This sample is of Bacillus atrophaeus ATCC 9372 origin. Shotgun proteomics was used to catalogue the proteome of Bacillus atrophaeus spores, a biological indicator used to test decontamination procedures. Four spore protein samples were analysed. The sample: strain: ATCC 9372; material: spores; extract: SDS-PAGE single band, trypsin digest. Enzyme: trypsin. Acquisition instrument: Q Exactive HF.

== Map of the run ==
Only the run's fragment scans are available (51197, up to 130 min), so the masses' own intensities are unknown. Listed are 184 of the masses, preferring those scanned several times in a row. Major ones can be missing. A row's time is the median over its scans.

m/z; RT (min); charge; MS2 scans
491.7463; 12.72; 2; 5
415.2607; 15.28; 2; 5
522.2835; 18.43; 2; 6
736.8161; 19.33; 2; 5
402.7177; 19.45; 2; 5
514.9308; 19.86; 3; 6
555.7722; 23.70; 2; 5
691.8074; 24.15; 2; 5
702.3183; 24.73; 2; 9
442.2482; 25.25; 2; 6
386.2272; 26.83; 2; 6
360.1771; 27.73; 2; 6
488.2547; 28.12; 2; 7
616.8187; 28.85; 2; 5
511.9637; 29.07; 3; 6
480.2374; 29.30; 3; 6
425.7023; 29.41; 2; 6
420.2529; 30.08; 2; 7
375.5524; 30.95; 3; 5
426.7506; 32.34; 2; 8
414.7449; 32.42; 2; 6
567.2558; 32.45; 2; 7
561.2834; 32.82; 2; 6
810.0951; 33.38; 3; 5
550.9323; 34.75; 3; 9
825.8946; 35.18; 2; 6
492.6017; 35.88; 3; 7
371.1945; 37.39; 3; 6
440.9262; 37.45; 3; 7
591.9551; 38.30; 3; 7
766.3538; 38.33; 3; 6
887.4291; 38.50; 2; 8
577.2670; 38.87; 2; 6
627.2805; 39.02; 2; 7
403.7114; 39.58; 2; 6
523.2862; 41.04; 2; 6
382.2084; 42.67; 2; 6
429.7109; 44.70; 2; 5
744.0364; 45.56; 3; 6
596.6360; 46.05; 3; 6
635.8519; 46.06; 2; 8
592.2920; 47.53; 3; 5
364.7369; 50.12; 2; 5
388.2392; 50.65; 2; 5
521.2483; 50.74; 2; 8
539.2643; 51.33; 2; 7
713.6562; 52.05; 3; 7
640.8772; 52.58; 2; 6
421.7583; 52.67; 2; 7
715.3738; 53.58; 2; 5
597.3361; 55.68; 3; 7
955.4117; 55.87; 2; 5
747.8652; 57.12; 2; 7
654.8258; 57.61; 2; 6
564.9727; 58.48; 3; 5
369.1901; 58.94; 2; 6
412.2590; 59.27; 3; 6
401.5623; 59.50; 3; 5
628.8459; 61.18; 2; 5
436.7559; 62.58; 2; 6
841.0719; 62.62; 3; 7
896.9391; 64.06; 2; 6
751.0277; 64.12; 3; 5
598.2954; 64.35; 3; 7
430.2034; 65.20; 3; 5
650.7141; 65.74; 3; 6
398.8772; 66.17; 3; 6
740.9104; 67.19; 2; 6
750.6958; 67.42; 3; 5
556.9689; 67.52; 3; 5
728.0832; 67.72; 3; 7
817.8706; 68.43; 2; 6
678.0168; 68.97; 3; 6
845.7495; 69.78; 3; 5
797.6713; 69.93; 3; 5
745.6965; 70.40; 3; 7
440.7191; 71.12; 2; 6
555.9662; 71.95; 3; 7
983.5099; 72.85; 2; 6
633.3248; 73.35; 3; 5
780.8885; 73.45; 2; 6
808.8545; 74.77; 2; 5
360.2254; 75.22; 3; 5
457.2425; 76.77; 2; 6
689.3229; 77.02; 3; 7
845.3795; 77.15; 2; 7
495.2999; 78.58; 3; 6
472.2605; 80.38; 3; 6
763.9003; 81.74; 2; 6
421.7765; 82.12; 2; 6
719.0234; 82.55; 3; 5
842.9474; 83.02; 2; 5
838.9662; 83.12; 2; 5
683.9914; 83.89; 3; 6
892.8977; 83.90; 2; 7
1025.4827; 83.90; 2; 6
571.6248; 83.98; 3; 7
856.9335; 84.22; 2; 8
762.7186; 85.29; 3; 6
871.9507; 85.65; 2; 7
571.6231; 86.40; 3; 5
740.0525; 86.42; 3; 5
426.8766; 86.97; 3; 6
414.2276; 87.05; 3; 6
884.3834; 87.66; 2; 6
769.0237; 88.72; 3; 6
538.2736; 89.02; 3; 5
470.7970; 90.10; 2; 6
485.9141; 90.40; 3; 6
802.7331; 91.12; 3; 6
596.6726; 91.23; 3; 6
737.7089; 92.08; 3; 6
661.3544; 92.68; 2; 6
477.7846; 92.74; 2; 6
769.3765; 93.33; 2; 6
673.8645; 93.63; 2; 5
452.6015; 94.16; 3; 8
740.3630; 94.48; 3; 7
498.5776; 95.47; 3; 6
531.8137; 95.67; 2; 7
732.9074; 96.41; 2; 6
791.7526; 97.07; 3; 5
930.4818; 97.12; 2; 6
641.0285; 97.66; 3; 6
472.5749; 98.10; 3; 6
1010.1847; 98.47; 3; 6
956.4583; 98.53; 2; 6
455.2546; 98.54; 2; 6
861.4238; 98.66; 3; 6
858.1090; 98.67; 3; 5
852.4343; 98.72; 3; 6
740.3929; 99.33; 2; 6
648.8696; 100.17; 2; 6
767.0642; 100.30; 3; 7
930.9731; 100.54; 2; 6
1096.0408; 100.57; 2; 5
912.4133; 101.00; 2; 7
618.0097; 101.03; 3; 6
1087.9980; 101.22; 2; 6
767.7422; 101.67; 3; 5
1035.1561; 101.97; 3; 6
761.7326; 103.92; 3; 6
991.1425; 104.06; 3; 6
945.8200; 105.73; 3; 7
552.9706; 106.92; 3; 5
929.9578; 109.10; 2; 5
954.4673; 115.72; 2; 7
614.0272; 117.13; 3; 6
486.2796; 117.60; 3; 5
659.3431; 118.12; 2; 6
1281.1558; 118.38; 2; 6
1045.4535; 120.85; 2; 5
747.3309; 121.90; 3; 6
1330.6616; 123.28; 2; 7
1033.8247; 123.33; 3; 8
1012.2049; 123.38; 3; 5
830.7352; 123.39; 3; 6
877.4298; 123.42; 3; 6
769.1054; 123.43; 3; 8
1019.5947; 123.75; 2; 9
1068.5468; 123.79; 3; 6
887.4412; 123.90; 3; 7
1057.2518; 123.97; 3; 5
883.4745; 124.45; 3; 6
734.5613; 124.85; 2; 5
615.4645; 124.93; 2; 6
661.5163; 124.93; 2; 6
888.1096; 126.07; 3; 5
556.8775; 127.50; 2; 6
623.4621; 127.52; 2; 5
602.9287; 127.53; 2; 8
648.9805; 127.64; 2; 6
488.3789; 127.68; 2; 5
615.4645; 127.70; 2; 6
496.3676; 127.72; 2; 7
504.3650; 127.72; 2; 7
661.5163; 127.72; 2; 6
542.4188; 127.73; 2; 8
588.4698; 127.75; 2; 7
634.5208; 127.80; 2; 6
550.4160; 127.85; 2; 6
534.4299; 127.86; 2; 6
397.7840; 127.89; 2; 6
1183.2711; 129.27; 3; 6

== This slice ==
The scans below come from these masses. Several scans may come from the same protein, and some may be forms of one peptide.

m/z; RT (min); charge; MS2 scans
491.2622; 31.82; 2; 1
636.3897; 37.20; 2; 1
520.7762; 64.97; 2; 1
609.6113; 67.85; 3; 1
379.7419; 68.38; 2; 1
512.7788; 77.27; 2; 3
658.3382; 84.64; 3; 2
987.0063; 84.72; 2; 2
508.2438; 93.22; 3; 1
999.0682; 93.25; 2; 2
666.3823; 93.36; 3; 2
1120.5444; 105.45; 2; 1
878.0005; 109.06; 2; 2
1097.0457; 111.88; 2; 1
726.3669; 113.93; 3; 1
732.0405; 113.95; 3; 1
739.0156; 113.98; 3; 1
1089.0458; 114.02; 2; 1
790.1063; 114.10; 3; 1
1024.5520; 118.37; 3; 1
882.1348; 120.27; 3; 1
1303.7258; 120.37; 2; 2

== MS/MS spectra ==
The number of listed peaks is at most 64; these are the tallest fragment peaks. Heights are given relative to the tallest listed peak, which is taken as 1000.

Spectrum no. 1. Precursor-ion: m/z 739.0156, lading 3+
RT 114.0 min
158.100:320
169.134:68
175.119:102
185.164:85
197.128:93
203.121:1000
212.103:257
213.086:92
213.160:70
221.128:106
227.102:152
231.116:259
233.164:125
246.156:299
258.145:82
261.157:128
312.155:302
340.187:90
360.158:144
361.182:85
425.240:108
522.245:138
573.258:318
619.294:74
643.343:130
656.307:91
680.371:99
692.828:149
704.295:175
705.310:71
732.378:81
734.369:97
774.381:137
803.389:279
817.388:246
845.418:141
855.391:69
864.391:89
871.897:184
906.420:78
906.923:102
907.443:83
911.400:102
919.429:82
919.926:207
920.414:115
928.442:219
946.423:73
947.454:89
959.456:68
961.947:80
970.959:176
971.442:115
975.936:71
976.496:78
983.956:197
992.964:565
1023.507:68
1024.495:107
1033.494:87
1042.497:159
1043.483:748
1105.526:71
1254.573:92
Best match: MVELC[Carbamidomethyl]DVILTSLPSSNAAEK + a calcium ion in place of two protons (+37.947 Da) (site open), probability 0.40
Source protein: 3-hydroxyisobutyrate dehydrogenase (BATR1942_02815, A0ABM5LUM6), if the peptide is right
Assignments: 203.121 (a2); 231.116 (b2); 258.145 (y2-H2O); 360.158 (b3); 619.294 (y17^3+); 803.389 (y8); 871.897 (y16^2+); 919.429 (y17-H2O^2+); 919.926 (y17-NH3^2+); 928.442 (y17^2+); 983.956 (y18-H2O^2+); 992.964 (y18^2+); 1033.494 (y19-H2O^2+); 1042.497 (y19^2+)

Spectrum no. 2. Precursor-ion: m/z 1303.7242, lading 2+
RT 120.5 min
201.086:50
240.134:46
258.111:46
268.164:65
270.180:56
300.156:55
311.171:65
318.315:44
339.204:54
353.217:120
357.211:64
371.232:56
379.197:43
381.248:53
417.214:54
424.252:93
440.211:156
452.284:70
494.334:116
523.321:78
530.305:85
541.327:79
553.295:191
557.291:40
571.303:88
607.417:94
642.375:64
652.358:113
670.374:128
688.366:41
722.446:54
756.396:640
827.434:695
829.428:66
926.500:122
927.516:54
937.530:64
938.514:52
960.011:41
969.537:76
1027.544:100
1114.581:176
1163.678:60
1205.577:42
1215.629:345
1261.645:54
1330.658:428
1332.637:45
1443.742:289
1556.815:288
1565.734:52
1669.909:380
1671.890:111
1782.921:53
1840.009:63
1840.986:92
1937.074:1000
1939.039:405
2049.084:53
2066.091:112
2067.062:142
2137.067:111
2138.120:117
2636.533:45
Best match: GLVSLAEPGILLIDTSTVAPELNQR, probability 0.99
Source protein: 3-hydroxyisobutyrate dehydrogenase (BATR1942_02815, A0ABM5LUM6)
Assignments: 201.086 (internal AE); 268.164 (internal PGI); 270.180 (b3); 339.204 (b4-H2O); 357.211 (b4); 381.248 (internal PGIL); 417.214 (y3); 452.284 (b5-H2O); 494.334 (internal PGILL); 523.321 (b6-H2O); 530.305 (y4); 541.327 (b6); 607.417 (internal PGILLI); 642.375 (a7); 652.358 (b7-H2O); 670.374 (b7); 756.396 (y6); 827.434 (y7); 926.500 (y8); 937.530 (b10); 1027.544 (y9); 1114.581 (y10); 1215.629 (y11); 1330.658 (y12); 1443.742 (y13); 1556.815 (y14); 1669.909 (y15); 1840.009 (y17); 1937.074 (y18); 2049.084 (y19-NH3); 2066.091 (y19)

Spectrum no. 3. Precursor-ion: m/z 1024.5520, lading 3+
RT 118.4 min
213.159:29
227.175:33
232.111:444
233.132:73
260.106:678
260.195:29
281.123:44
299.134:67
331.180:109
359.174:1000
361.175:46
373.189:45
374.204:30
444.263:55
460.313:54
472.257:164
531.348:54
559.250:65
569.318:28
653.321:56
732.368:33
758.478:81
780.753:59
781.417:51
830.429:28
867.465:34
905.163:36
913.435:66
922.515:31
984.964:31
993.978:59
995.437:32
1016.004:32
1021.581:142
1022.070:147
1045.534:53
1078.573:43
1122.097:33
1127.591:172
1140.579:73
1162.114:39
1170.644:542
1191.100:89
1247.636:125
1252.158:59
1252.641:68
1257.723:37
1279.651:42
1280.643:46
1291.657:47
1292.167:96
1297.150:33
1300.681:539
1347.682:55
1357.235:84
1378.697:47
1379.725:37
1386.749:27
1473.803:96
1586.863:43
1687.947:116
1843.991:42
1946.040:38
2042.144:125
Best match: C[Carbamidomethyl]VVLPYPSNPTGVTLSEEELKNIASLLK, probability 0.99
Source protein: Aminotransferase (BATR1942_04765, A0ABM5LVV6)
Assignments: 213.159 (internal VL); 227.175 (internal LL); 232.111 (a2); 260.106 (b2); 260.195 (y2); 281.123 (internal PSN-H2O); 299.134 (internal PSN); 331.180 (a3); 359.174 (b3); 374.204 (internal LPY); 444.263 (a4); 460.313 (y4); 472.257 (b4); 531.348 (y5); 559.250 (internal PYPSN); 569.318 (b5); 732.368 (b6); 758.478 (y7); 905.163 (y25^3+); 922.515 (y17^2+); 1021.581 (y19^2+); 1078.573 (y20^2+); 1122.097 (y21^2+); 1162.114 (y22-NH3^2+); 1170.644 (y22^2+); 1252.158 (y23^2+); 1257.723 (y11); 1292.167 (y24-NH3^2+); 1300.681 (y24^2+); 1357.235 (y25^2+); 1473.803 (y13); 1687.947 (y15); 2042.144 (y19)

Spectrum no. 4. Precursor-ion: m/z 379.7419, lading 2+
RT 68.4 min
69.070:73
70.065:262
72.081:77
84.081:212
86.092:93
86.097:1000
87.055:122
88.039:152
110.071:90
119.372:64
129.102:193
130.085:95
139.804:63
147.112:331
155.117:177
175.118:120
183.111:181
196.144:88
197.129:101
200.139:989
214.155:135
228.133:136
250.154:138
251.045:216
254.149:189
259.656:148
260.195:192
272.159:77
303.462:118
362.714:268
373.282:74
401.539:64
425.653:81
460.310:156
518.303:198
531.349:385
Compared with scan 3, the neutral mass is about 2313.16 Da lighter. The peaks in common include scan 3's y2, y4 and y5.
Best match: NIASLLK, probability 0.99
Source protein: Aminotransferase (BATR1942_04765, A0ABM5LVV6)
Assignments: 84.081 (imm K-NH3); 86.097 (imm L/I); 87.055 (a1); 129.102 (y1-H2O); 130.085 (y1-NH3); 147.112 (y1); 200.139 (a2); 228.133 (b2); 254.149 (internal IAS-H2O); 260.195 (y2); 272.159 (internal IAS); 373.282 (y3); 460.310 (y4); 531.349 (y5)

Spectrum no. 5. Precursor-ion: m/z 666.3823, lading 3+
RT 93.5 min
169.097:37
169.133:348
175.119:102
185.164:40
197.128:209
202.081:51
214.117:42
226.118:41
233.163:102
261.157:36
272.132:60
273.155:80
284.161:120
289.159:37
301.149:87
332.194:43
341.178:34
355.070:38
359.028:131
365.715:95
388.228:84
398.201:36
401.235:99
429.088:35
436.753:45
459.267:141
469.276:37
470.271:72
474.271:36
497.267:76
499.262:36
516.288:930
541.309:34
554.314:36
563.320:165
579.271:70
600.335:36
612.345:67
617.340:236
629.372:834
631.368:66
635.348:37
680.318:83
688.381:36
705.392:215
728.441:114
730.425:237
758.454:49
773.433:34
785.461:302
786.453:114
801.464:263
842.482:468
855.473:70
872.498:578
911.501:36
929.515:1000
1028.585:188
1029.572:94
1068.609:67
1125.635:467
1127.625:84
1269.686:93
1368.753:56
Best match: NKGVAFLAAPVSGGVIGAVNR, probability 0.99
Source protein: 3-hydroxyisobutyrate dehydrogenase (BATR1942_02815, A0ABM5LUM6)
Assignments: 169.097 (internal AP); 169.133 (internal PV-CO); 175.119 (y1); 197.128 (internal PV); 202.081 (internal SGG); 214.117 (internal VN); 226.118 (b2-NH3); 272.132 (y2-NH3); 284.161 (internal PVS); 289.159 (y2); 301.149 (internal VSGG); 332.194 (internal AFL); 365.715 (b7^2+); 388.228 (y3); 398.201 (internal PVSGG); 401.235 (b8^2+); 436.753 (b9^2+); 459.267 (y4); 470.271 (b5); 499.262 (y5-NH3); 516.288 (y5); 554.314 (y12-H2O^2+); 563.320 (y12^2+); 612.345 (y6-NH3); 617.340 (b6); 629.372 (y6); 635.348 (b14^2+); 728.441 (y7); 730.425 (b7); 785.461 (y8); 801.464 (b8); 842.482 (y9); 855.473 (b9-NH3); 872.498 (b9); 911.501 (y10-H2O); 929.515 (y10); 1028.585 (y11); 1068.609 (b11); 1125.635 (y12); 1269.686 (b14); 1368.753 (b15)

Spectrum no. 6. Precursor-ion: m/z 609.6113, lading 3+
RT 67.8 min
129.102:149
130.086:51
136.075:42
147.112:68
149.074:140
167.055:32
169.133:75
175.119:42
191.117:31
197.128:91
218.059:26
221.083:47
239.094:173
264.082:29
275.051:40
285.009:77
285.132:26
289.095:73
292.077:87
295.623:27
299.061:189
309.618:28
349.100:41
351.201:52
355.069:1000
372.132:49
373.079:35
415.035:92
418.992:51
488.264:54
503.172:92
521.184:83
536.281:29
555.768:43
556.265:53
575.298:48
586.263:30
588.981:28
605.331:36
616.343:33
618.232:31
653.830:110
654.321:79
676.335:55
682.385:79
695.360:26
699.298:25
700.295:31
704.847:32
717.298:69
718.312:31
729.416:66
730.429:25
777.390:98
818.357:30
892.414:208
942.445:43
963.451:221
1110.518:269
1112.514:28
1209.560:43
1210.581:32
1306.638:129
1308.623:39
Best match: MC[Carbamidomethyl]GATPVFADTTSHGFK, probability 0.99
Source protein: Aminotransferase (BATR1942_04765, A0ABM5LVV6)
Assignments: 129.102 (y1-H2O); 130.086 (y1-NH3); 147.112 (y1); 264.082 (a2); 289.095 (internal C[Carbamidomethyl]GA); 292.077 (b2); 349.100 (b3); 351.201 (y3); 488.264 (y4); 503.172 (b5-H2O); 521.184 (b5); 555.768 (y10^2+); 556.265 (y10^2+ isotope); 575.298 (y5); 618.232 (b6); 653.830 (y12^2+); 676.335 (y6); 699.298 (b7-H2O); 717.298 (b7); 777.390 (y7); 892.414 (y8); 963.451 (y9); 1110.518 (y10); 1306.638 (y12)

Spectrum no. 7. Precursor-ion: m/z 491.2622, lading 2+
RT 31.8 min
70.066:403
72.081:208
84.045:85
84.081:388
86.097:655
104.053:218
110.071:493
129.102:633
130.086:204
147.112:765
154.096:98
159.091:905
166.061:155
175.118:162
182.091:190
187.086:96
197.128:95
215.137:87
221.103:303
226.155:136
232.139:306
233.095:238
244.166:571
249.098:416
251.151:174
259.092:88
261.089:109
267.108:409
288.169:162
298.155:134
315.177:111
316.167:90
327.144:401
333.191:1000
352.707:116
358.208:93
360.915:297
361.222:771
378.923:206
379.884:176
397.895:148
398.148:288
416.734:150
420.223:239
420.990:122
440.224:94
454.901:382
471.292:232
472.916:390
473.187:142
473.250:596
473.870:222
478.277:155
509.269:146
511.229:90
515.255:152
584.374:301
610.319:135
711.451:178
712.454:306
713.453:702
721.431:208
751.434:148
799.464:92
Best match: MEHLLNPK, probability 0.99
Source protein: Aminotransferase (BATR1942_04765, A0ABM5LVV6)
Assignments: 70.066 (imm P); 84.045 (imm E-H2O); 84.081 (imm K-NH3); 86.097 (imm L/I); 104.053 (imm M); 110.071 (imm H); 129.102 (y1-H2O); 130.086 (y1-NH3); 147.112 (y1); 226.155 (y2-H2O); 233.095 (a2); 244.166 (y2); 261.089 (b2); 352.707 (y6-NH3^2+); 358.208 (y3); 361.222 (y6^2+); 398.148 (b3); 416.734 (y7-H2O^2+); 471.292 (y4); 478.277 (internal HLLN); 511.229 (b4); 584.374 (y5); 721.431 (y6)

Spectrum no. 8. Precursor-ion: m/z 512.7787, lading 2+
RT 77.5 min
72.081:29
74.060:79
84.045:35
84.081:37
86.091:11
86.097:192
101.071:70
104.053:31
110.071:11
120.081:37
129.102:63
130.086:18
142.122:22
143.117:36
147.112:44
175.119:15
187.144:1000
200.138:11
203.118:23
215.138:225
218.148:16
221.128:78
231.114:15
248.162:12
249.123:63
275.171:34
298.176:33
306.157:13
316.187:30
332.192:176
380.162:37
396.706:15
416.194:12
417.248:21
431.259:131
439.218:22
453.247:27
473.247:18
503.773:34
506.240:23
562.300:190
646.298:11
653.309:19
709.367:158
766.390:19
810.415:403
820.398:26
Best match: TLTFMVGGAK, probability 0.99
Source protein: 3-hydroxyisobutyrate dehydrogenase (BATR1942_02815, A0ABM5LUM6)
Assignments: 72.081 (imm V); 74.060 (a1); 84.081 (imm K-NH3); 86.097 (imm L/I); 104.053 (imm M); 120.081 (imm F); 129.102 (y1-H2O); 130.086 (y1-NH3); 147.112 (y1); 187.144 (a2); 200.138 (y2-H2O); 215.138 (b2); 218.148 (y2); 221.128 (internal TF-CO); 231.114 (internal MV); 249.123 (internal TF); 275.171 (y3); 298.176 (b3-H2O); 316.187 (b3); 332.192 (y4); 380.162 (internal TFM); 396.706 (y8-H2O^2+); 431.259 (y5); 453.247 (y9-H2O^2+); 503.773 (p-H2O^2+); 562.300 (y6); 709.367 (y7); 810.415 (y8)

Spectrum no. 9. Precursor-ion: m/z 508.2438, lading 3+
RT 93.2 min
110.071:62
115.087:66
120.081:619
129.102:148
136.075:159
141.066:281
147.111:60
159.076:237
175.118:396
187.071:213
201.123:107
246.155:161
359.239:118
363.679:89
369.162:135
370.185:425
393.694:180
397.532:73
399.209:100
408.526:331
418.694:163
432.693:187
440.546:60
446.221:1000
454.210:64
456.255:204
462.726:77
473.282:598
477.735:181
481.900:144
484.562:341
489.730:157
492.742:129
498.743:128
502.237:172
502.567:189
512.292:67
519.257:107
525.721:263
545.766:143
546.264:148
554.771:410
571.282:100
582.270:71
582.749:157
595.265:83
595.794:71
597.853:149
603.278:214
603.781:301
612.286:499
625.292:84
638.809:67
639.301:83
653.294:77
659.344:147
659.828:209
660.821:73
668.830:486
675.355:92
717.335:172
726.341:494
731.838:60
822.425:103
Best match: unassigned

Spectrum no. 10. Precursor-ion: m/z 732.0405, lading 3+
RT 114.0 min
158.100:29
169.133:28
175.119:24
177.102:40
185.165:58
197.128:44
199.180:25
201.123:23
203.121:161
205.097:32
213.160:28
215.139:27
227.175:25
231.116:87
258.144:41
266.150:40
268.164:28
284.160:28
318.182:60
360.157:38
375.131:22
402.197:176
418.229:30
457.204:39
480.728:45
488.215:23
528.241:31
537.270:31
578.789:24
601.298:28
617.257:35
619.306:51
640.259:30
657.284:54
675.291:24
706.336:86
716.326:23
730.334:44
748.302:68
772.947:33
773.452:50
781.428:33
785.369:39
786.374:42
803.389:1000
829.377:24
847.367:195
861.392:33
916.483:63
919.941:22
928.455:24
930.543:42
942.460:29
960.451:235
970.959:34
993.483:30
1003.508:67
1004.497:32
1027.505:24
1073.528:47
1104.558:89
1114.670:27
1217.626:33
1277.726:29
Best match: M[Oxidation]VELC[Carbamidomethyl]DVILTSLPSSNAAEK at M+1, probability 0.90
Source protein: 3-hydroxyisobutyrate dehydrogenase (BATR1942_02815, A0ABM5LUM6)
Assignments: 185.165 (internal VI-CO); 197.128 (internal LT-H2O); 199.180 (internal IL-CO); 201.123 (internal SL); 213.160 (internal VI); 215.139 (internal LT); 227.175 (internal IL); 258.144 (y2-H2O); 375.131 (internal C[Carbamidomethyl]DV); 402.197 (y8^2+); 418.229 (y4); 457.204 (internal PSSNA); 488.215 (internal LC[Carbamidomethyl]DV); 528.241 (internal PSSNAA); 601.298 (y6-H2O); 619.306 (y6); 706.336 (y7); 785.369 (y8-H2O); 786.374 (y8-NH3); 803.389 (y8); 916.483 (y9); 1003.508 (y10); 1104.558 (y11); 1217.626 (y12)

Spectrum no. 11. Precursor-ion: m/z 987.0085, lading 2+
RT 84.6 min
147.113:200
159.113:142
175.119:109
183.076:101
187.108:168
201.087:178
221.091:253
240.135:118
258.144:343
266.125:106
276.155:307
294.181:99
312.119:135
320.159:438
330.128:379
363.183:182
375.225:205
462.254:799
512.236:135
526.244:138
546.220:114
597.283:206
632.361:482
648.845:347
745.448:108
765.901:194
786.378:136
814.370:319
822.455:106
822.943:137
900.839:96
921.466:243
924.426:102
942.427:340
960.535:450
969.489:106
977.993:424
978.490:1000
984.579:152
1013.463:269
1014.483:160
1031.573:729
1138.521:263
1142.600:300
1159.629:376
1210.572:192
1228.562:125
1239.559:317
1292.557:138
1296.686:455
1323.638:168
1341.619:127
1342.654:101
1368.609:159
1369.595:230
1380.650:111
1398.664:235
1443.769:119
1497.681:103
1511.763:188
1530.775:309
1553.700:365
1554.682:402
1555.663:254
Best match: EAEISFHQAGGTIGISVEK, probability 0.90
Source protein: 3-hydroxyisobutyrate dehydrogenase (BATR1942_02815, A0ABM5LUM6)
Assignments: 147.113 (y1); 159.113 (internal SV-CO); 183.076 (b2-H2O); 187.108 (internal SV); 201.087 (b2); 258.144 (y2-H2O); 266.125 (internal HQ); 276.155 (y2); 312.119 (b3-H2O); 330.128 (b3); 375.225 (y3); 462.254 (y4); 512.236 (b5-H2O); 632.361 (y6); 648.845 (y13^2+); 745.448 (y7); 765.901 (y15^2+); 786.378 (a7); 814.370 (b7); 924.426 (b8-H2O); 942.427 (b8); 960.535 (y10); 977.993 (p-H2O^2+); 978.490 (p-NH3^2+); 1013.463 (b9); 1031.573 (y11); 1142.600 (y12-NH3); 1159.629 (y12); 1228.562 (b12); 1296.686 (y13); 1323.638 (b13-H2O); 1341.619 (b13); 1380.650 (b14-H2O); 1398.664 (b14); 1443.769 (y14); 1511.763 (b15); 1530.775 (y15)
Likely co-fragmented peptide: YGVVGQETC[Carbamidomethyl]GPGGIAYGMR (2+, m/z 986.46): 175.119 (y1); 221.091 (b2); 320.159 (b3); 363.183 (y3); 526.244 (y4); 597.283 (y5); 921.466 (y9); 1239.559 (y12); 1368.609 (y13)

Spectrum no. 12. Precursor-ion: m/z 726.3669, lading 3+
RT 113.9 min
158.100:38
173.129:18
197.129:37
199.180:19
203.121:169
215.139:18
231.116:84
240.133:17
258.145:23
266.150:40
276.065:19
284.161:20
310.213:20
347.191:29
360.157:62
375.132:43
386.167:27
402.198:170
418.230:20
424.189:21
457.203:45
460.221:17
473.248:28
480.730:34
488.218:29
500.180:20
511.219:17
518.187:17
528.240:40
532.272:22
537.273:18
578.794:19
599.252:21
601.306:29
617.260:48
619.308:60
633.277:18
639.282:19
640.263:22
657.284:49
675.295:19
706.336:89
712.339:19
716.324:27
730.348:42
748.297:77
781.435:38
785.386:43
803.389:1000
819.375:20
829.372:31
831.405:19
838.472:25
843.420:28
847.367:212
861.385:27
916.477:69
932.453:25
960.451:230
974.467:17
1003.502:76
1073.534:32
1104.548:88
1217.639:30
Best match: MVELC[Carbamidomethyl]DVILTSLPSSNAAEK, probability 0.99
Source protein: 3-hydroxyisobutyrate dehydrogenase (BATR1942_02815, A0ABM5LUM6)
Assignments: 197.129 (internal LT-H2O); 203.121 (a2); 215.139 (internal LT); 231.116 (b2); 258.145 (y2-H2O); 276.065 (internal C[Carbamidomethyl]D); 347.191 (y3); 360.157 (b3); 375.132 (internal C[Carbamidomethyl]DV); 386.167 (internal PSSN); 402.198 (y8^2+); 418.230 (y4); 457.203 (internal PSSNA); 473.248 (b4); 488.218 (internal LC[Carbamidomethyl]DV); 518.187 (internal ELC[Carbamidomethyl]D); 528.240 (internal PSSNAA); 532.272 (y5); 619.308 (y6); 633.277 (b5); 706.336 (y7); 748.297 (b6); 785.386 (y8-H2O); 803.389 (y8); 819.375 (a7); 847.367 (b7); 916.477 (y9); 932.453 (a8); 960.451 (b8); 1003.502 (y10); 1073.534 (b9); 1104.548 (y11); 1217.639 (y12)

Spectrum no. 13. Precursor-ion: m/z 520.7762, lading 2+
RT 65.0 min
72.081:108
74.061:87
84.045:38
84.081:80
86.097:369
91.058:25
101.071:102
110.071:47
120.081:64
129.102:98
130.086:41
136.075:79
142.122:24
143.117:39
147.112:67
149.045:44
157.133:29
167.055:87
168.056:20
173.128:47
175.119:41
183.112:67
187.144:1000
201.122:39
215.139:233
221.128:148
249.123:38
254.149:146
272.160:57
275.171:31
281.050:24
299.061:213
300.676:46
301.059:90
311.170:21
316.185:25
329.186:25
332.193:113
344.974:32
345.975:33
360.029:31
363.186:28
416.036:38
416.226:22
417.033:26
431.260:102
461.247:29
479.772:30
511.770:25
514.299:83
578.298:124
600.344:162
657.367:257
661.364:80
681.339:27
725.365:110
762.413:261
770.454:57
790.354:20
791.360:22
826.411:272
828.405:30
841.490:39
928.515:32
Relative to scan 8, the neutral mass is about 16.00 Da heavier. The peaks in common include that scan's b2, b3, y1, y3, y4 and y5. Moved by the same mass: scan 8's y6 to 578.298, y7 to 725.365, y8 to 826.411.
Best match: TLTFM[Oxidation]VGGAK, probability 0.99
Source protein: 3-hydroxyisobutyrate dehydrogenase (BATR1942_02815, A0ABM5LUM6)
Assignments: 72.081 (imm V); 74.061 (a1); 84.081 (imm K-NH3); 86.097 (imm L/I); 120.081 (imm F); 129.102 (y1-H2O); 130.086 (y1-NH3); 147.112 (y1); 187.144 (a2); 201.122 (y2-NH3); 215.139 (b2); 221.128 (internal TF-CO); 249.123 (internal TF); 275.171 (y3); 316.185 (b3); 332.193 (y4); 363.186 (y7^2+); 431.260 (y5); 461.247 (y9-H2O^2+); 511.770 (p-H2O^2+); 514.299 (y6-CH4SO); 578.298 (y6); 661.364 (y7-CH4SO); 725.365 (y7); 762.413 (y8-CH4SO); 826.411 (y8)
Likely co-fragmented peptide: LSALGPGGLTR (2+, m/z 521.31): 175.119 (y1); 272.160 (b3); 600.344 (y6); 657.367 (y7); 770.454 (y8); 841.490 (y9); 928.515 (y10)

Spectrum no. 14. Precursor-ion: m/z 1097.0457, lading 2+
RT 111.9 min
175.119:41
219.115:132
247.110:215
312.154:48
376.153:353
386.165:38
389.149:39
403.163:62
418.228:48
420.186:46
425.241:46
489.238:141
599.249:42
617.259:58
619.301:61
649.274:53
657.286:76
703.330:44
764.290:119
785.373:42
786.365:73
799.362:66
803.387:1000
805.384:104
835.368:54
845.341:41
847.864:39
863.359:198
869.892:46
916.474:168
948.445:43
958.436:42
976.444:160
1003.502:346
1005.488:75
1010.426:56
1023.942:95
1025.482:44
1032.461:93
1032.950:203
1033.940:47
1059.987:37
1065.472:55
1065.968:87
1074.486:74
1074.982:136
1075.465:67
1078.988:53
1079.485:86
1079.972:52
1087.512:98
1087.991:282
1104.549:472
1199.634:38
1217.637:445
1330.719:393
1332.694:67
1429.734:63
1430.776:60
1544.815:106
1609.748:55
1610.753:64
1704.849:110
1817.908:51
Compared with scan 12, this peptide measures about 16.00 Da heavier. Recurring here: scan 12's y4, y6, y8, y9, y10, y11 and y12. Shifted by that mass: scan 12's b2 to 247.110, b3 to 376.153, b4 to 489.238, b5 to 649.274, b6 to 764.290.
Best match: M[Oxidation]VELC[Carbamidomethyl]DVILTSLPSSNAAEK, probability 0.99
Source protein: 3-hydroxyisobutyrate dehydrogenase (BATR1942_02815, A0ABM5LUM6)
Assignments: 219.115 (a2); 247.110 (b2); 312.154 (b3-CH4SO); 376.153 (b3); 386.165 (internal PSSN); 389.149 (internal LC[Carbamidomethyl]D); 403.163 (internal ELC[Carbamidomethyl]); 418.228 (y4); 425.241 (b4-CH4SO); 489.238 (b4); 619.301 (y6); 649.274 (b5); 764.290 (b6); 785.373 (y8-H2O); 786.365 (y8-NH3); 799.362 (b7-CH4SO); 803.387 (y8); 835.368 (a7); 845.341 (b7-H2O); 863.359 (b7); 916.474 (y9); 948.445 (a8); 958.436 (b8-H2O); 976.444 (b8); 1003.502 (y10); 1087.512 (y11-NH3); 1104.549 (y11); 1199.634 (y12-H2O); 1217.637 (y12); 1330.719 (y13); 1544.815 (y15); 1704.849 (y16); 1817.908 (y17)

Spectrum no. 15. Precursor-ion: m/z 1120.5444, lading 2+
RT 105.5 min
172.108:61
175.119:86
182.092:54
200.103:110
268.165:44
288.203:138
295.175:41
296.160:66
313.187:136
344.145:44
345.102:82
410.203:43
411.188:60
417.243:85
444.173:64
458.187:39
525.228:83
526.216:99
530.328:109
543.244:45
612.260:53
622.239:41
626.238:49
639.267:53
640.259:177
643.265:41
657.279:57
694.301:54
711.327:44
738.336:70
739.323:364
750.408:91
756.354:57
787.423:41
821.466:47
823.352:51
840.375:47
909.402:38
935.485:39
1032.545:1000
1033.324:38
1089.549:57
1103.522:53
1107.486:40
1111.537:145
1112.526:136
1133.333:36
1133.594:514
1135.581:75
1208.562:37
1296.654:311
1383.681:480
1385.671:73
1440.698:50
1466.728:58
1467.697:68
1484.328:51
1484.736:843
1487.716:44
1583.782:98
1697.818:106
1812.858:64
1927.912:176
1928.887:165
Best match: QAIDDNVTSYTPNAGYLELR, probability 0.99
Source protein: Aminotransferase (BATR1942_04765, A0ABM5LVV6)
Assignments: 172.108 (a2); 175.119 (y1); 182.092 (b2-H2O); 200.103 (b2); 288.203 (y2); 295.175 (b3-H2O); 296.160 (b3-NH3); 313.187 (b3); 344.145 (internal IDD); 345.102 (internal DDN); 410.203 (b4-H2O); 411.188 (b4-NH3); 417.243 (y3); 444.173 (internal DDNV); 458.187 (internal IDDN); 525.228 (b5-H2O); 526.216 (b5-NH3); 530.328 (y4); 543.244 (b5); 639.267 (b6-H2O); 640.259 (b6-NH3); 657.279 (b6); 738.336 (b7-H2O); 739.323 (b7-NH3); 750.408 (y6); 756.354 (b7); 821.466 (y7); 840.375 (b8-NH3); 935.485 (y8); 1032.545 (y9); 1107.486 (b10); 1111.537 (p-H2O^2+); 1133.594 (y10); 1208.562 (b11); 1296.654 (y11); 1383.681 (y12); 1466.728 (y13-H2O); 1467.697 (y13-NH3); 1484.736 (y13); 1583.782 (y14); 1697.818 (y15); 1812.858 (y16); 1927.912 (y17)

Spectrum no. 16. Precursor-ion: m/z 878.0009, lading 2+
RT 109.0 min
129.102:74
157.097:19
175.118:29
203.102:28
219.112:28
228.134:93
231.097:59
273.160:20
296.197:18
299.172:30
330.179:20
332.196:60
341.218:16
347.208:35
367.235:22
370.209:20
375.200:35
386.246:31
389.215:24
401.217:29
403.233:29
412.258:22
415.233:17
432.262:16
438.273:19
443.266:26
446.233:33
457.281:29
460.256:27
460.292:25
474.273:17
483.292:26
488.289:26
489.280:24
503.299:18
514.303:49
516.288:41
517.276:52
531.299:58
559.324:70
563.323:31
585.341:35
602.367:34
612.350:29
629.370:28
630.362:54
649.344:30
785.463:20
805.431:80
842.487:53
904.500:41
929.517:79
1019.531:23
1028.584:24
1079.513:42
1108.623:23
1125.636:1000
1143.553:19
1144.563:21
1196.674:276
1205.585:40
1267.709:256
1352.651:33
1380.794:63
Compared with scan 5, the neutral mass is about 242.14 Da lighter. Shared peaks include scan 5's y5, y6, y8, y9, y10, y11, y12 and y12^2+. Shifted by that mass: scan 5's b5 to 228.134 (b3 here), b6 to 375.200 (b4 here), b7 to 488.289 (b5 here), b8 to 559.324 (b6 here), b9 to 630.362 (b7 here).
Best match: GVAFLAAPVSGGVIGAVNR, probability 0.99
Source protein: 3-hydroxyisobutyrate dehydrogenase (BATR1942_02815, A0ABM5LUM6)
Assignments: 129.102 (a2); 157.097 (b2); 175.118 (y1); 219.112 (internal AF); 228.134 (b3); 332.196 (internal AFL); 341.218 (internal VIGA); 347.208 (a4); 375.200 (b4); 403.233 (internal AFLA); 460.292 (a5); 488.289 (b5); 516.288 (y5); 559.324 (b6); 563.323 (y12^2+); 602.367 (a7); 612.350 (b7-H2O); 629.370 (y6); 630.362 (b7); 785.463 (y8); 842.487 (y9); 929.517 (y10); 1028.584 (y11); 1108.623 (b13-H2O); 1125.636 (y12); 1196.674 (y13); 1267.709 (y14); 1380.794 (y15)

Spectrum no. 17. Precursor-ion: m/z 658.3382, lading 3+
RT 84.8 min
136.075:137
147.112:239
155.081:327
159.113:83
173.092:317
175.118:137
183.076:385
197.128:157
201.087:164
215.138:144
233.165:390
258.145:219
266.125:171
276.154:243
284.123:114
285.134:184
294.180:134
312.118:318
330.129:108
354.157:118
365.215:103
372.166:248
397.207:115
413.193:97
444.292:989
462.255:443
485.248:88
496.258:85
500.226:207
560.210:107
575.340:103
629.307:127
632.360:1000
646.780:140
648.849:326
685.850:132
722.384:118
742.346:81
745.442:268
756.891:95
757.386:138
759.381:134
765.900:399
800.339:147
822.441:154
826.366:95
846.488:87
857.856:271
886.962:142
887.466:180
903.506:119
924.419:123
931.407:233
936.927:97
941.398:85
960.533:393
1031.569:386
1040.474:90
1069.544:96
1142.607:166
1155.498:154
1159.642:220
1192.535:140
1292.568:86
Same neutral mass as scan 11, at another charge and at about the same time. Shared peaks include that scan's y4, y6, y7, y10, y11, y12, y13^2+ and y15^2+.
Best match: EAEISFHQAGGTIGISVEK, probability 0.99
Source protein: 3-hydroxyisobutyrate dehydrogenase (BATR1942_02815, A0ABM5LUM6)
Assignments: 147.112 (y1); 173.092 (a2); 183.076 (b2-H2O); 197.128 (internal TI-H2O); 201.087 (b2); 215.138 (internal TI); 258.145 (y2-H2O); 266.125 (internal HQ); 276.154 (y2); 285.134 (internal FH); 312.118 (b3-H2O); 330.129 (b3); 354.157 (internal SFH-H2O); 372.166 (internal SFH); 413.193 (internal FHQ); 462.255 (y4); 485.248 (internal ISFH); 500.226 (internal SFHQ); 575.340 (y5); 632.360 (y6); 648.849 (y13^2+); 722.384 (y14^2+); 745.442 (y7); 756.891 (y15-H2O^2+); 757.386 (y15-NH3^2+); 765.900 (y15^2+); 822.441 (y16^2+); 846.488 (y8); 886.962 (y17^2+); 887.466 (y17^2+ isotope); 903.506 (y9); 924.419 (b8-H2O); 960.533 (y10); 1031.569 (y11); 1142.607 (y12-NH3); 1159.642 (y12)

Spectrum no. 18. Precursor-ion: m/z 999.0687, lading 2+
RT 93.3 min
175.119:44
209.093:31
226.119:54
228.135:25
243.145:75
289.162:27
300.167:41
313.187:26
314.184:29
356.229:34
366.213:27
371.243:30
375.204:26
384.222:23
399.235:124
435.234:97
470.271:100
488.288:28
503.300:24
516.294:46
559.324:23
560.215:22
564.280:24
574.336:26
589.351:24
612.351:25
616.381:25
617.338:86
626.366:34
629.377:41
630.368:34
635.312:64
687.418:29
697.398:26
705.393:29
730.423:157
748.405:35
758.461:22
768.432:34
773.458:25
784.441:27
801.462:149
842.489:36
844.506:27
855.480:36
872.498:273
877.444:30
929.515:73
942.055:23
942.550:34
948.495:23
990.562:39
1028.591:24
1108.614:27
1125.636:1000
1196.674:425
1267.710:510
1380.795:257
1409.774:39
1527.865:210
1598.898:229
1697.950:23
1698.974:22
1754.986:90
The same neutral mass as scan 5, in a different charge state and at about the same time. The peaks in common include that scan's y1, y2, y5, y6, y9, y10, y11 and y12.
Best match: NKGVAFLAAPVSGGVIGAVNR, probability 0.99
Source protein: 3-hydroxyisobutyrate dehydrogenase (BATR1942_02815, A0ABM5LUM6)
Assignments: 175.119 (y1); 226.119 (b2-NH3); 228.135 (internal GVA); 243.145 (b2); 289.162 (y2); 300.167 (b3); 356.229 (internal KGVA); 375.204 (internal GVAF); 399.235 (b4); 470.271 (b5); 516.294 (y5); 612.351 (y6-NH3); 617.338 (b6); 629.377 (y6); 730.423 (b7); 768.432 (y8-NH3); 784.441 (b8-NH3); 801.462 (b8); 842.489 (y9); 844.506 (a9); 855.480 (b9-NH3); 872.498 (b9); 929.515 (y10); 942.055 (y20^2+); 942.550 (y20^2+ isotope); 990.562 (p-NH3^2+); 1028.591 (y11); 1108.614 (y12-NH3); 1125.636 (y12); 1196.674 (y13); 1267.710 (y14); 1380.795 (y15); 1527.865 (y16); 1598.898 (y17); 1754.986 (y19)

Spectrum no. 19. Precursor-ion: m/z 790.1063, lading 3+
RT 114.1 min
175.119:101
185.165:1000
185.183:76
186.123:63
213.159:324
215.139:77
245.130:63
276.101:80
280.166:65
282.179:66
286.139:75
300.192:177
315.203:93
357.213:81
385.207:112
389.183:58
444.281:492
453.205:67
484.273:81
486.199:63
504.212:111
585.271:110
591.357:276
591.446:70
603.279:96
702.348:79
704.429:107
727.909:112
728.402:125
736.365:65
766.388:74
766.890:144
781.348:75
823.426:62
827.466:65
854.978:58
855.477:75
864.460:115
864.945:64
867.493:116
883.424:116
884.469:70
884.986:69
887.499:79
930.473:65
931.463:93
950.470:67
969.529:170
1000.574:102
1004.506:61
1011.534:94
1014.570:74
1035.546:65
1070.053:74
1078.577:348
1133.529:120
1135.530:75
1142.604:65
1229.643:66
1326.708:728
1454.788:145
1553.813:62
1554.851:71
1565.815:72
Best match: LVSMGLDVVKPSGAFYIFPSIK, probability 0.98
Source protein: Aminotransferase (BATR1942_04765, A0ABM5LVV6)
Assignments: 185.165 (a2); 213.159 (b2); 245.130 (internal FP); 276.101 (internal SMG); 282.179 (b3-H2O); 286.139 (internal GLD); 300.192 (b3); 385.207 (internal GLDV); 389.183 (internal SMGL); 444.281 (y4); 591.357 (y5); 704.429 (y6); 727.909 (y13^2+); 867.493 (y7); 969.529 (y18^2+); 1011.534 (b19^2+); 1014.570 (y8); 1070.053 (y20-NH3^2+); 1078.577 (y20^2+); 1142.604 (y10); 1229.643 (y11); 1326.708 (y12); 1454.788 (y13)

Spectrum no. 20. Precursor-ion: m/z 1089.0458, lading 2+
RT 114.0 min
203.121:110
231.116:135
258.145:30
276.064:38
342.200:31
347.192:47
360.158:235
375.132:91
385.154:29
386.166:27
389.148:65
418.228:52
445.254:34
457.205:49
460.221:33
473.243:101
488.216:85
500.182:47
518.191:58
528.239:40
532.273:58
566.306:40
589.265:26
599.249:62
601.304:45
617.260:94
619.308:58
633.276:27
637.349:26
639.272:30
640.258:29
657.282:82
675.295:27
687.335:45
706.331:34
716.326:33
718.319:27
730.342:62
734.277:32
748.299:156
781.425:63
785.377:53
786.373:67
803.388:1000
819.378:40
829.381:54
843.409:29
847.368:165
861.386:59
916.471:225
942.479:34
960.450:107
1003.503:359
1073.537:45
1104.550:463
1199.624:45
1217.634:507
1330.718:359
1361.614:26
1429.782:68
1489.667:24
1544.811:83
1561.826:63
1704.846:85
The same neutral mass as scan 12, at another charge and at about the same time. The peaks in common include scan 12's y5, y6, y7, y8, y9, y10, y11 and y12.
Best match: MVELC[Carbamidomethyl]DVILTSLPSSNAAEK, probability 0.99
Source protein: 3-hydroxyisobutyrate dehydrogenase (BATR1942_02815, A0ABM5LUM6)
Assignments: 203.121 (a2); 231.116 (b2); 258.145 (y2-H2O); 276.064 (internal C[Carbamidomethyl]D); 342.200 (internal VEL); 347.192 (y3); 360.158 (b3); 375.132 (internal C[Carbamidomethyl]DV); 386.166 (internal PSSN); 389.148 (internal LC[Carbamidomethyl]D); 418.228 (y4); 457.205 (internal PSSNA); 473.243 (b4); 488.216 (internal LC[Carbamidomethyl]DV); 518.191 (internal ELC[Carbamidomethyl]D); 528.239 (internal PSSNAA); 532.273 (y5); 619.308 (y6); 633.276 (b5); 706.331 (y7); 748.299 (b6); 785.377 (y8-H2O); 803.388 (y8); 819.378 (a7); 847.368 (b7); 916.471 (y9); 960.450 (b8); 1003.503 (y10); 1073.537 (b9); 1104.550 (y11); 1199.624 (y12-H2O); 1217.634 (y12); 1330.718 (y13); 1429.782 (y14); 1544.811 (y15); 1704.846 (y16)

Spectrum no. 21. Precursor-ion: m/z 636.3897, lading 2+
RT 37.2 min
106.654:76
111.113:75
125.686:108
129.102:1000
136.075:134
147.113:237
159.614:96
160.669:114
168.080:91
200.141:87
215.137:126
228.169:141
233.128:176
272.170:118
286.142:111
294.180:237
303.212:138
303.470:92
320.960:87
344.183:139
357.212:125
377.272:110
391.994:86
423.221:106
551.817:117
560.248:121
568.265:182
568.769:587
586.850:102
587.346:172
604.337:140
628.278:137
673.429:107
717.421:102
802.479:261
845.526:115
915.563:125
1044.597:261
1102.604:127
Best match: VKEIEISGIRK, probability 0.99
Source protein: Aminotransferase (BATR1942_04765, A0ABM5LVV6)
Assignments: 129.102 (y1-H2O); 147.113 (y1); 228.169 (b2); 303.212 (y2); 357.212 (b3); 586.850 (y10^2+); 673.429 (y6); 802.479 (y7); 915.563 (y8); 1044.597 (y9)

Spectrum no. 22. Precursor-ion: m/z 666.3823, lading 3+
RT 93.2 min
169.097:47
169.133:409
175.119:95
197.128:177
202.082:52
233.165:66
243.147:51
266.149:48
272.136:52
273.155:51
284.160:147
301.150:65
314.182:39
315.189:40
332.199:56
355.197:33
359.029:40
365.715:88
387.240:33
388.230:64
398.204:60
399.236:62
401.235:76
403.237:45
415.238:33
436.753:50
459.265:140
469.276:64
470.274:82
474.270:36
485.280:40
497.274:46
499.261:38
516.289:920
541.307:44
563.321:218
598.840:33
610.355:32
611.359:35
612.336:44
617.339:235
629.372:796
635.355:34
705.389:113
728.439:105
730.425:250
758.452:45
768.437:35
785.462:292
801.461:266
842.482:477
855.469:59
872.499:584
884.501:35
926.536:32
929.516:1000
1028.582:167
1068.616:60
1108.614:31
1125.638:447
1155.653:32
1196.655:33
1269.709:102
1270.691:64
The same precursor as scan 5 and at about the same time. Shared peaks include that scan's y6, y7, y8, y9, y10, y11, y12 and y12^2+.
Best match: NKGVAFLAAPVSGGVIGAVNR, probability 0.99
Source protein: 3-hydroxyisobutyrate dehydrogenase (BATR1942_02815, A0ABM5LUM6)
Assignments: 169.097 (internal AP); 169.133 (internal PV-CO); 175.119 (y1); 197.128 (internal PV); 202.082 (internal SGG); 243.147 (b2); 266.149 (internal PVS-H2O); 272.136 (y2-NH3); 284.160 (internal PVS); 301.150 (internal VSGG); 315.189 (y6^2+); 332.199 (internal AFL); 355.197 (internal APVS); 365.715 (b7^2+); 388.230 (y3); 398.204 (internal PVSGG); 399.236 (b4); 401.235 (b8^2+); 403.237 (internal AFLA); 436.753 (b9^2+); 459.265 (y4); 470.274 (b5); 485.280 (b10^2+); 497.274 (internal PVSGGV); 499.261 (y5-NH3); 516.289 (y5); 563.321 (y12^2+); 598.840 (y13^2+); 617.339 (b6); 629.372 (y6); 635.355 (b14^2+); 728.439 (y7); 730.425 (b7); 768.437 (y8-NH3); 785.462 (y8); 801.461 (b8); 842.482 (y9); 855.469 (b9-NH3); 872.499 (b9); 929.516 (y10); 1028.582 (y11); 1068.616 (b11); 1108.614 (y12-NH3); 1125.638 (y12); 1155.653 (b12); 1269.709 (b14)

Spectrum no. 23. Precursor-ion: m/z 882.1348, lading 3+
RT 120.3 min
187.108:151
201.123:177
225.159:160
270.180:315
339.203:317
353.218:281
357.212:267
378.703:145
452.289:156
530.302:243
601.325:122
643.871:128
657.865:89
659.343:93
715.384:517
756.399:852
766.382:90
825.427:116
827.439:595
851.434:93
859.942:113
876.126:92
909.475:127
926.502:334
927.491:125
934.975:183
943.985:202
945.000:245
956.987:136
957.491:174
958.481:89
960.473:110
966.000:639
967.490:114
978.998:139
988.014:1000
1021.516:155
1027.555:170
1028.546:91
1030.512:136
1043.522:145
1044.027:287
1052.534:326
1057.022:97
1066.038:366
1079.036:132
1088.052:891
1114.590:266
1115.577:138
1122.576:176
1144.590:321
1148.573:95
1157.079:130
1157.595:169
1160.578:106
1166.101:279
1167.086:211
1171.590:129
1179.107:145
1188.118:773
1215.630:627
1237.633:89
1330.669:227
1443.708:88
Against scan 2, this peptide measures about 37.95 Da heavier. Recurring here: scan 2's y4, y6, y7, y8, y9, y10, y11 and y12.
Best match: GLVSLAEPGILLIDTSTVAPELNQR plus a calcium ion in place of two protons (+37.947 Da), site not determined, probability 0.90
Source protein: 3-hydroxyisobutyrate dehydrogenase (BATR1942_02815, A0ABM5LUM6)
Assignments: 187.108 (internal VS); 201.123 (internal SL); 270.180 (b3); 339.203 (b4-H2O); 357.212 (b4); 378.703 (y6^2+); 452.289 (b5-H2O); 530.302 (y4); 659.343 (y5); 756.399 (y6); 825.427 (y23^3+); 827.439 (y7); 876.126 (p-H2O^3+); 909.475 (y8-NH3); 926.502 (y8); 1027.555 (y9); 1043.522 (y19-H2O^2+); 1044.027 (y19-NH3^2+); 1052.534 (y19^2+); 1079.036 (y20-H2O^2+); 1088.052 (y20^2+); 1114.590 (y10); 1144.590 (y21^2+); 1179.107 (y22-H2O^2+); 1188.118 (y22^2+); 1215.630 (y11); 1237.633 (y23^2+); 1330.669 (y12)

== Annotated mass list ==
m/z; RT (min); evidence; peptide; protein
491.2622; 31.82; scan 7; MEHLLNPK; Aminotransferase (A0ABM5LVV6)
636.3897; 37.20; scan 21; VKEIEISGIRK; Aminotransferase (A0ABM5LVV6)
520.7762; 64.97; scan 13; TLTFM[Oxidation]VGGAK; 3-hydroxyisobutyrate dehydrogenase (A0ABM5LUM6)
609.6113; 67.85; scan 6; MC[Carbamidomethyl]GATPVFADTTSHGFK; Aminotransferase (A0ABM5LVV6)
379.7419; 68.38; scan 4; NIASLLK; Aminotransferase (A0ABM5LVV6)
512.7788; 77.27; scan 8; TLTFMVGGAK; 3-hydroxyisobutyrate dehydrogenase (A0ABM5LUM6)
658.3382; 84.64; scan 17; EAEISFHQAGGTIGISVEK; 3-hydroxyisobutyrate dehydrogenase (A0ABM5LUM6)
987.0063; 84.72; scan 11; EAEISFHQAGGTIGISVEK; 3-hydroxyisobutyrate dehydrogenase (A0ABM5LUM6)
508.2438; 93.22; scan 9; unknown; -
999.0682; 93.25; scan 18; NKGVAFLAAPVSGGVIGAVNR; 3-hydroxyisobutyrate dehydrogenase (A0ABM5LUM6)
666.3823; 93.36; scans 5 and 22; NKGVAFLAAPVSGGVIGAVNR; 3-hydroxyisobutyrate dehydrogenase (A0ABM5LUM6)
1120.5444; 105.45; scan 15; QAIDDNVTSYTPNAGYLELR; Aminotransferase (A0ABM5LVV6)
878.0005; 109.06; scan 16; GVAFLAAPVSGGVIGAVNR; 3-hydroxyisobutyrate dehydrogenase (A0ABM5LUM6)
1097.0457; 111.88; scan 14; M[Oxidation]VELC[Carbamidomethyl]DVILTSLPSSNAAEK; 3-hydroxyisobutyrate dehydrogenase (A0ABM5LUM6)
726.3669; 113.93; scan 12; MVELC[Carbamidomethyl]DVILTSLPSSNAAEK; 3-hydroxyisobutyrate dehydrogenase (A0ABM5LUM6)
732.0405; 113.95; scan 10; M[Oxidation]VELC[Carbamidomethyl]DVILTSLPSSNAAEK at M+1; 3-hydroxyisobutyrate dehydrogenase (A0ABM5LUM6)
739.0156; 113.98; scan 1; MVELC[Carbamidomethyl]DVILTSLPSSNAAEK + a calcium ion in place of two protons (+37.947 Da) (site open) (only a guess); 3-hydroxyisobutyrate dehydrogenase (A0ABM5LUM6), if the peptide is right
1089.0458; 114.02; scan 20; MVELC[Carbamidomethyl]DVILTSLPSSNAAEK; 3-hydroxyisobutyrate dehydrogenase (A0ABM5LUM6)
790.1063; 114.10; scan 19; LVSMGLDVVKPSGAFYIFPSIK; Aminotransferase (A0ABM5LVV6)
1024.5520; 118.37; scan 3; C[Carbamidomethyl]VVLPYPSNPTGVTLSEEELKNIASLLK; Aminotransferase (A0ABM5LVV6)
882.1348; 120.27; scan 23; GLVSLAEPGILLIDTSTVAPELNQR and a calcium ion in place of two protons (+37.947 Da), position not fixed by the fragments; 3-hydroxyisobutyrate dehydrogenase (A0ABM5LUM6)
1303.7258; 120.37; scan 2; GLVSLAEPGILLIDTSTVAPELNQR; 3-hydroxyisobutyrate dehydrogenase (A0ABM5LUM6)

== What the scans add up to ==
- Scans 2, 5, 8, 10, 11, 12, 13, 14, 16, 17, 18, 20, 22 and 23: 6 peptides of 3-hydroxyisobutyrate dehydrogenase (BATR1942_02815, A0ABM5LUM6). These scans cover residues 35-73, 80-104 and 111-141 of its 294 residues. Scan 1 may belong here too.
- Scans 3, 4, 6, 7, 15, 19 and 21: 7 peptides of Aminotransferase (BATR1942_04765, A0ABM5LVV6). These scans cover residues 1-19, 52-71, 132-148, 164-191 and 301-322 of its 389 residues.